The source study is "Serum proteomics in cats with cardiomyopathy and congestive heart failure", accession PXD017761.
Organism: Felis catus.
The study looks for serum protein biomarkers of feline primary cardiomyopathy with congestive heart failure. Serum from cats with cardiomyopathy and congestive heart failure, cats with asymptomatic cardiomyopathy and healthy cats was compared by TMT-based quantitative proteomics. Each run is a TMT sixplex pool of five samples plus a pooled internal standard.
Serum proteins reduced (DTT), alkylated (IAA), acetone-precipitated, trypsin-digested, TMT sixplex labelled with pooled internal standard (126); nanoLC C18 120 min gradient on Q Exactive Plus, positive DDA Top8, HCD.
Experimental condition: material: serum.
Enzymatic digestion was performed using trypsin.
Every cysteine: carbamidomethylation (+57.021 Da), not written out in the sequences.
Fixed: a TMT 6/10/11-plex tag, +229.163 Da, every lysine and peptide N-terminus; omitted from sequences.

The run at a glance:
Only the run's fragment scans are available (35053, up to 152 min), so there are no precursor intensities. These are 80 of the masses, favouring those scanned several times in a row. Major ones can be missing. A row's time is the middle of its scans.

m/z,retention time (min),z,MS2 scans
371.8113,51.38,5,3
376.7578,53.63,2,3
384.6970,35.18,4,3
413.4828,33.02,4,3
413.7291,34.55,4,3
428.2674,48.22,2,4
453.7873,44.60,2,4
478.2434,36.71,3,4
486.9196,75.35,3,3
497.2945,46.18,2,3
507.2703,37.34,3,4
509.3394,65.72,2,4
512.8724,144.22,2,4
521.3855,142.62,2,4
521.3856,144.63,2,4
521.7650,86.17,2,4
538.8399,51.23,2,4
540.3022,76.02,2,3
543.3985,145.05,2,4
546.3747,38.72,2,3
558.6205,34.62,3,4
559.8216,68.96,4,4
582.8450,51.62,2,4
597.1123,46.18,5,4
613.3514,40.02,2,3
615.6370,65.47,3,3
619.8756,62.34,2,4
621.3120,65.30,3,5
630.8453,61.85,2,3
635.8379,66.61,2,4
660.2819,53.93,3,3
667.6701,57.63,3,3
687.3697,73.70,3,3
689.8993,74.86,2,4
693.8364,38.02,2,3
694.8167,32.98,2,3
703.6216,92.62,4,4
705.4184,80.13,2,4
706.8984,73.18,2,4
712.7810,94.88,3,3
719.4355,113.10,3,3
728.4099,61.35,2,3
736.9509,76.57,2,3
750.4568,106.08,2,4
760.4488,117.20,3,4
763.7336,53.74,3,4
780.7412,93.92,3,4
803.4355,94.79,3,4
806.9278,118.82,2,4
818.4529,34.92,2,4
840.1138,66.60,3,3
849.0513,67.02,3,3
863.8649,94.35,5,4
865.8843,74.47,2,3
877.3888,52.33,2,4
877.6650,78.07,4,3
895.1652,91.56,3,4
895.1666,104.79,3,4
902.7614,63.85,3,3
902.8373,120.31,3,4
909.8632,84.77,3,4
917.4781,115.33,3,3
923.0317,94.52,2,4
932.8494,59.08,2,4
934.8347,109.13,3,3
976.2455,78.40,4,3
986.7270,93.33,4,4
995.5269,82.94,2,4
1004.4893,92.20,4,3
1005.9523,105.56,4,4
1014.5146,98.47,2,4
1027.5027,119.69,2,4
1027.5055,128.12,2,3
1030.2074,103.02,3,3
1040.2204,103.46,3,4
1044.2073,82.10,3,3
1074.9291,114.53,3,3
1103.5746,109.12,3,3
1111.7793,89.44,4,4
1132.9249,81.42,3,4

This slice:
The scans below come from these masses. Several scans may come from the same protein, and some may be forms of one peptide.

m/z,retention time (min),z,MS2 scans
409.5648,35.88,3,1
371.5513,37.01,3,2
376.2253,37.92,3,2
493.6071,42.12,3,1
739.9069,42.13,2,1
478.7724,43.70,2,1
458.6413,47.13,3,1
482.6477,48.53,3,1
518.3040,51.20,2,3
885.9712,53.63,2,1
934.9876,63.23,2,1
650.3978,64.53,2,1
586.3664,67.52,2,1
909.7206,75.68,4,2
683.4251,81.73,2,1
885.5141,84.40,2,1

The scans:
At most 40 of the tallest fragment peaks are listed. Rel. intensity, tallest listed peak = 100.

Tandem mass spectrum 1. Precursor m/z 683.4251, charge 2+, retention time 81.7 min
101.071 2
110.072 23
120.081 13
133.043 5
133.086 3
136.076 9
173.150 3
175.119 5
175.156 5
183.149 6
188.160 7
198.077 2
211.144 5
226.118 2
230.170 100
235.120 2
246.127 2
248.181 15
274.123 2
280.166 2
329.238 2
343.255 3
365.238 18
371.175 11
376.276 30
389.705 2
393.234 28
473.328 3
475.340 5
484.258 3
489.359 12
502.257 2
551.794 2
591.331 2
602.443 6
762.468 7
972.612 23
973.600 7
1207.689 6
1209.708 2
Match: YPLCIIK via the M+1 peak (confidence 0.98)
From: Sushi domain-containing protein (F13B, A0ABI7W620)
Assignments:
376.276: y1
489.359: y2
602.443: y3
762.468: y4
972.612: y6
393.234: b1
365.238: a1
371.175: int. PLC
484.258: int. PLCI
133.043: C(cam) immonium
136.076: Y immonium
230.170: tag ion

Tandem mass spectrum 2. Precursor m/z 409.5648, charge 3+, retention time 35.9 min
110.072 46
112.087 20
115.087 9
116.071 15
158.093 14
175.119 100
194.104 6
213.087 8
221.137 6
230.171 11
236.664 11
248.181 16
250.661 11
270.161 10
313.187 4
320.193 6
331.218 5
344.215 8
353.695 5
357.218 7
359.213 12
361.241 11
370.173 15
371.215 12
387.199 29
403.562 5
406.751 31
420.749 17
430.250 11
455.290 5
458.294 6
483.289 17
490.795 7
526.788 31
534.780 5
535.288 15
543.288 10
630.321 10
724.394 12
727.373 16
Match: NRPSGVPDR (confidence 0.99)
From: Ig lambda variable (A0A291NH88)
Assignments:
175.119: y1
387.199: y3
194.104: y3++
543.288: y5
630.321: y6
727.373: y7
344.215: b1
250.661: b2++
371.215: b5++
420.749: b6++
526.788: b8++
158.093: y1-NH3
370.173: y3-NH3
483.289: b2-NH3
724.394: b5-NH3
403.562: p-H2O+++
213.087: int. PD
112.087: R-NH3 immonium
230.171: tag ion

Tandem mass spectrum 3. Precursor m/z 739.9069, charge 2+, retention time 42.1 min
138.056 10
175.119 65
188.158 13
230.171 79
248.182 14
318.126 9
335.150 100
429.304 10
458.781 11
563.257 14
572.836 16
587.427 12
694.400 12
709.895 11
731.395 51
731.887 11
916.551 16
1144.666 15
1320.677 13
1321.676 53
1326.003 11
Match: KAEEVECR (confidence 0.95)
From: Sushi domain-containing protein (F13B, A0ABI7W620)
Assignments:
175.119: y1
335.150: y2
563.257: y4
587.427: b1
916.551: b4
458.781: b4++
1144.666: b6
572.836: b6++
318.126: y2-NH3
731.395: p-NH3++
230.171: tag ion

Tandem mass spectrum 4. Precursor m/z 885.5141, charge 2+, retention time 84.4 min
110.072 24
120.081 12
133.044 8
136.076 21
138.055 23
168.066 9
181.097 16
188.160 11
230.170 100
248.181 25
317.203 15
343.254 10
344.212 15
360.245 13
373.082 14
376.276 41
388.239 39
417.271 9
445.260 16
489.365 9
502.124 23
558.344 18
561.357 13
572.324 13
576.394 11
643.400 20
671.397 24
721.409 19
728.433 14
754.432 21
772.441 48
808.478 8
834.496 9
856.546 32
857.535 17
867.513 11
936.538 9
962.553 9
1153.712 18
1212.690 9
Match: NTLYLQMTSLK (confidence 0.75)
Assignments:
376.276: y1
489.365: y2
576.394: y3
808.478: y5
936.538: y6
1212.690: y8
344.212: b1
445.260: b2
558.344: b3
721.409: b4
834.496: b5
962.553: b6
417.271: a2
136.076: Y immonium
230.170: tag ion

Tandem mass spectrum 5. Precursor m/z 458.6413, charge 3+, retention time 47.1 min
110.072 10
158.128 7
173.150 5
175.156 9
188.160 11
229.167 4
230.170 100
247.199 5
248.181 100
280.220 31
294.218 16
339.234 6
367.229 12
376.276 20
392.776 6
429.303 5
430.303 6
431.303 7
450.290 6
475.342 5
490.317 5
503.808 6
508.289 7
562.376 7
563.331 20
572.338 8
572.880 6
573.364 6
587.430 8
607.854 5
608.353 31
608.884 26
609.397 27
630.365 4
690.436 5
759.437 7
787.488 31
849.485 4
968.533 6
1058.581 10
Match: KPGASVK (confidence 0.99)
From: Ig-like domain-containing protein (A0ABI7X0T6)
Assignments:
376.276: y1
475.342: y2
562.376: y3
690.436: y5
787.488: y6
587.430: b1
294.218: b1++
450.290: b5++
230.170: tag ion

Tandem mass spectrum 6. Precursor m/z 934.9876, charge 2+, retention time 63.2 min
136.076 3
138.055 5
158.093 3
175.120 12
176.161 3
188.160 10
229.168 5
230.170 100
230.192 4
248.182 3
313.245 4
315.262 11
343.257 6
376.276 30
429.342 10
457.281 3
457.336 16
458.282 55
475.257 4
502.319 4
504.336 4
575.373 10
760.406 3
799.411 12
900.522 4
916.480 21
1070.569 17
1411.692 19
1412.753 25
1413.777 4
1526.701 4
Match: IDPEDGSTSYAQK (confidence 0.99)
From: Ig-like domain-containing protein (A0ABI7X0T6)
Assignments:
376.276: y1
504.336: y2
575.373: y3
1070.569: y8
1411.692: y11
343.257: b1
458.282: b2
799.411: b5
315.262: a1
136.076: Y immonium
230.170: tag ion

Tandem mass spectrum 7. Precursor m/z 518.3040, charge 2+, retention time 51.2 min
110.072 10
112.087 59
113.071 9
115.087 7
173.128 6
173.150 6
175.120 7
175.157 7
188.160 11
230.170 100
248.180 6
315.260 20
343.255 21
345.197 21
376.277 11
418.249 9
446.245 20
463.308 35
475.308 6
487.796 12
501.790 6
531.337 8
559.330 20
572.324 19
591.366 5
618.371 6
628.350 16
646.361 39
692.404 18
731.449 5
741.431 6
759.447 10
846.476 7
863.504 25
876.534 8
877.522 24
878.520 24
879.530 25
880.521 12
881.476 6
Match: LSSTLER via the M+1 peak (confidence 0.45) or ISSETIR via the M+1 peak (confidence 0.15)
Another sequence also explains some of the peaks.
From: Striated muscle enriched protein kinase (SPEG, A0ABI7ZDH5), if the peptide is right
Assignments for the first candidate:
175.120: y1
343.255: b1
618.371: b4
731.449: b5
315.260: a1
112.087: R-NH3 immonium
230.170: tag ion

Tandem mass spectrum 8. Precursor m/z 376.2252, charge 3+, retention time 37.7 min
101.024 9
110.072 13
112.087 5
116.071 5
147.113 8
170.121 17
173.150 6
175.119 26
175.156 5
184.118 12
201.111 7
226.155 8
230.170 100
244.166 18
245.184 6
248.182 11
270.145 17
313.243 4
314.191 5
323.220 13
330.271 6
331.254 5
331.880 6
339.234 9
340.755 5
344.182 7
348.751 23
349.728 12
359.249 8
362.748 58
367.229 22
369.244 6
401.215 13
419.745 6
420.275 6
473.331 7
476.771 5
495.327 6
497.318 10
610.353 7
Match: unidentified

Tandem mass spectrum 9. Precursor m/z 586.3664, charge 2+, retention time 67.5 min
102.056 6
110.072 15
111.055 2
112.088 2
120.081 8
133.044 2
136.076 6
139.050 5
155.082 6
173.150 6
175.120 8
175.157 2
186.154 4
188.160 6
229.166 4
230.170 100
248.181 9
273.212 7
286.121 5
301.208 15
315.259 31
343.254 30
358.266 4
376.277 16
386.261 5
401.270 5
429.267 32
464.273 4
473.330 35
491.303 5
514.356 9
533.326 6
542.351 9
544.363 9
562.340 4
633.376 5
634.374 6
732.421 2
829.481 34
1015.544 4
Match: IPGMAPK (confidence 0.99)
From: Ig lambda variable (A0A291NH88)
Assignments:
376.277: y1
473.330: y2
544.363: y3
732.421: y5
829.481: y6
343.254: b1
358.266: y1-H2O
315.259: a1
286.121: int. PGM
230.170: tag ion

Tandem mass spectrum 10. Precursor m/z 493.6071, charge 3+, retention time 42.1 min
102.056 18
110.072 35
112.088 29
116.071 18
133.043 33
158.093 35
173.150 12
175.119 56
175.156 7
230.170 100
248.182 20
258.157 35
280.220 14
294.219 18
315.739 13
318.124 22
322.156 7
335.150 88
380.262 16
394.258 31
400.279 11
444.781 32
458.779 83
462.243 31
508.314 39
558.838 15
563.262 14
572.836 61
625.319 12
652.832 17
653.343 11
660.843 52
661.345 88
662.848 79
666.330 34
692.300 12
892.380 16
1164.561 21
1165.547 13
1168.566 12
The same neutral mass as scan 3, at another charge and at about the same time. Shared peaks include that scan's b4++, b6++, y1, y2 and y4.
Match: KAEEVECR (confidence 0.99)
From: Sushi domain-containing protein (F13B, A0ABI7W620)
Assignments:
175.119: y1
335.150: y2
563.262: y4
692.300: y5
892.380: y7
294.219: b1++
394.258: b3++
458.779: b4++
508.314: b5++
572.836: b6++
158.093: y1-NH3
318.124: y2-NH3
102.056: E immonium
112.088: R-NH3 immonium
133.043: C(cam) immonium
230.170: tag ion

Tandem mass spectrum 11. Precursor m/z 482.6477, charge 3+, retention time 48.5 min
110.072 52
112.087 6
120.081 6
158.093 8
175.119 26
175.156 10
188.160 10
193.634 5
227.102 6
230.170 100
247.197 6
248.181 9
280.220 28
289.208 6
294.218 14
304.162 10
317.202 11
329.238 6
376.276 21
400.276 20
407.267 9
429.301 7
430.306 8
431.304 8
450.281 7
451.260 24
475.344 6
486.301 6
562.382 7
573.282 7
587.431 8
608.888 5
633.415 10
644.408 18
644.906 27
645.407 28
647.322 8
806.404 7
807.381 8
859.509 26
Match: KPEASVK (confidence 0.99)
From: a variant or close relative of Ig-like domain-containing protein (A0ABI7X0T6)
Assignments:
376.276: y1
475.344: y2
562.382: y3
633.415: y4
859.509: y6
587.431: b1
294.218: b1++
407.267: b3++
486.301: b5++
230.170: tag ion

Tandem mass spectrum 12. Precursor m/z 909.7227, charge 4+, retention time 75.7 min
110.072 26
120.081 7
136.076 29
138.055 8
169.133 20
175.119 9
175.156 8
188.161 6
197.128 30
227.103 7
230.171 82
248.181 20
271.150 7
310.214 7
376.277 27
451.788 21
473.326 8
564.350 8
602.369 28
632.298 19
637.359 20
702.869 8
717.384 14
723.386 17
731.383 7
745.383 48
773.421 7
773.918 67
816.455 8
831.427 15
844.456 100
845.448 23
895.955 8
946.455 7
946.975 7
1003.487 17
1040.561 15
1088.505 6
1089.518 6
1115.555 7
Match: no peptide assigned

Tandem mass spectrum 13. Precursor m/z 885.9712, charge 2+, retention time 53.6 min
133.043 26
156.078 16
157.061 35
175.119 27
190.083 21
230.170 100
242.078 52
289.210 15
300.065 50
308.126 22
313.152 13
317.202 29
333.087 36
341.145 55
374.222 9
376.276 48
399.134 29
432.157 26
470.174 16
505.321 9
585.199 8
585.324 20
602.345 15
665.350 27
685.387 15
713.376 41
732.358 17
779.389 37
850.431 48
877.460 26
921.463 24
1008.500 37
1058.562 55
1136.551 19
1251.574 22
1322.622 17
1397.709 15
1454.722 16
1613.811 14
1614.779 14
Match: SGPNQPSSVSGALGQR (confidence 0.85)
From: Ig lambda variable (A0A291NH88)
Assignments:
175.119: y1
1058.562: y11
1397.709: y14
1454.722: y15
317.202: b1
374.222: b2
585.324: b4
713.376: b5
289.210: a1
877.460: p-NH3++
313.152: int. QPS
230.170: tag ion

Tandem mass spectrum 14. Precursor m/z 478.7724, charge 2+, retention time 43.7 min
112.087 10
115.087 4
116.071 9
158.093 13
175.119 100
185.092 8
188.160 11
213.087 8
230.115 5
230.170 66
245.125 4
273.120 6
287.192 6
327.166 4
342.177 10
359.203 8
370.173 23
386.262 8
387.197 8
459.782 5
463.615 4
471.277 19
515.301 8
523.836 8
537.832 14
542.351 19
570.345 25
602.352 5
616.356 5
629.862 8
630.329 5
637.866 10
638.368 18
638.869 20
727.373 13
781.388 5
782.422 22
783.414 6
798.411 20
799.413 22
Relative to scan 2, the neutral mass is about 270.14 Da lighter. Recurring here: that scan's y1, y3 and y6.
Match: PSGVPDR (confidence 0.90)
From: Ig lambda variable (A0A291NH88)
Assignments:
175.119: y1
387.197: y3
630.329: y6
471.277: b3
570.345: b4
782.422: b6
158.093: y1-NH3
273.120: y2-NH3
370.173: y3-NH3
386.262: a2
542.351: a4
112.087: R-NH3 immonium
230.170: tag ion

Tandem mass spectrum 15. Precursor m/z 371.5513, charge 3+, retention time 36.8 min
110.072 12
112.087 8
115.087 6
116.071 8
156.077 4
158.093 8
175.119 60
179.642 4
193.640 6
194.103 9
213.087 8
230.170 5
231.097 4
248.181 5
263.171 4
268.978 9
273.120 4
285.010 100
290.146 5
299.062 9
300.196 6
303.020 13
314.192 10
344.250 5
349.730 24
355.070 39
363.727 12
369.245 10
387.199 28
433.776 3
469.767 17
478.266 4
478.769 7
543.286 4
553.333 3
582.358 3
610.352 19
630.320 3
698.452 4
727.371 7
Compared with scan 2, this peptide measures about 114.04 Da lighter. The peaks in common include scan 2's y1, y3, y3++, y5, y6 and y7. Moved by the same mass, divided by the ion's charge: that scan's b2++ to 193.640 (b1++ here), b5++ to 314.192 (b4++ here), b6++ to 363.727 (b5++ here), b8++ to 469.767 (b7++ here).
Match: RPSGVPDR (confidence 0.99)
From: Ig lambda variable (A0A291NH88)
Assignments:
175.119: y1
290.146: y2
387.199: y3
194.103: y3++
543.286: y5
630.320: y6
727.371: y7
193.640: b1++
314.192: b4++
363.727: b5++
469.767: b7++
158.093: y1-NH3
273.120: y2-NH3
553.333: b3-NH3
610.352: b4-NH3
112.087: R-NH3 immonium
230.170: tag ion

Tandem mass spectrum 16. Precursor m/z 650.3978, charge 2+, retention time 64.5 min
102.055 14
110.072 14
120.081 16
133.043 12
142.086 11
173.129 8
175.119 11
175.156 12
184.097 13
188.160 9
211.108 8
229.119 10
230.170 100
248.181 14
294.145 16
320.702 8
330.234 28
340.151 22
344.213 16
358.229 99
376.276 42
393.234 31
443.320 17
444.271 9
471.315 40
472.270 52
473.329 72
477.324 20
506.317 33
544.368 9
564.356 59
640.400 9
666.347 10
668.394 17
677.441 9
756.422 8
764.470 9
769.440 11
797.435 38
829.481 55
Relative to scan 9, this peptide measures about 128.06 Da heavier. The peaks in common include that scan's y1, y2, y3 and y6. Shifted by that mass: scan 9's b1 to 471.315 (b2 here).
Match: QIPGMAPK (confidence 0.98)
From: Ig lambda variable (A0A291NH88)
Assignments:
376.276: y1
473.329: y2
544.368: y3
829.481: y6
358.229: b1
471.315: b2
756.422: b5
330.234: a1
443.320: a2
230.170: tag ion

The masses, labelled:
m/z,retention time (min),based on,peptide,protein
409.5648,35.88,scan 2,NRPSGVPDR,Ig lambda variable (A0A291NH88)
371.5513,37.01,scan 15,RPSGVPDR,Ig lambda variable (A0A291NH88)
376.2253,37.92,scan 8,unlabelled,-
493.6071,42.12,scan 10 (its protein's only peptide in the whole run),KAEEVECR,F13B (rests on one peptide)
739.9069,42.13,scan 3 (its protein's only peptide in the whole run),KAEEVECR,F13B (rests on one peptide)
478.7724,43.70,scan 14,PSGVPDR,Ig lambda variable (A0A291NH88)
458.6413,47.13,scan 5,KPGASVK,Ig-like domain-containing protein (A0ABI7X0T6)
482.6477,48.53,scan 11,KPEASVK,a variant or close relative of Ig-like domain-containing protein (A0ABI7X0T6)
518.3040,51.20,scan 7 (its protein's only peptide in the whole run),LSSTLER via the M+1 peak (only a guess),"SPEG, if the peptide is right (rests on one peptide)"
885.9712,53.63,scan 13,SGPNQPSSVSGALGQR,Ig lambda variable (A0A291NH88)
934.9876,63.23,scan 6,IDPEDGSTSYAQK,Ig-like domain-containing protein (A0ABI7X0T6)
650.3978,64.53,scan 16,QIPGMAPK,Ig lambda variable (A0A291NH88)
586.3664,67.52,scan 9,IPGMAPK,Ig lambda variable (A0A291NH88)
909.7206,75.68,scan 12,unlabelled,-
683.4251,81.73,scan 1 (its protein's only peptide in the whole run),YPLCIIK via the M+1 peak,F13B (rests on one peptide)
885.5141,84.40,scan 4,NTLYLQMTSLK (uncertain),-

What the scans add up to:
- Scans 1, 3 and 10: 2 peptides of Sushi domain-containing protein (F13B, A0ABI7W620). These scans cover residues 191-198 and 512-518 of its 661 residues.
- Scans 2, 9, 13, 14, 15 and 16: 6 peptides of Ig lambda variable (A0A291NH88). These scans cover residues 21-36, 53-60 and 68-76 of its 186 residues.
- Scans 5, 6 and 11: 3 peptides of Ig-like domain-containing protein (A0ABI7X0T6) or of its close relatives.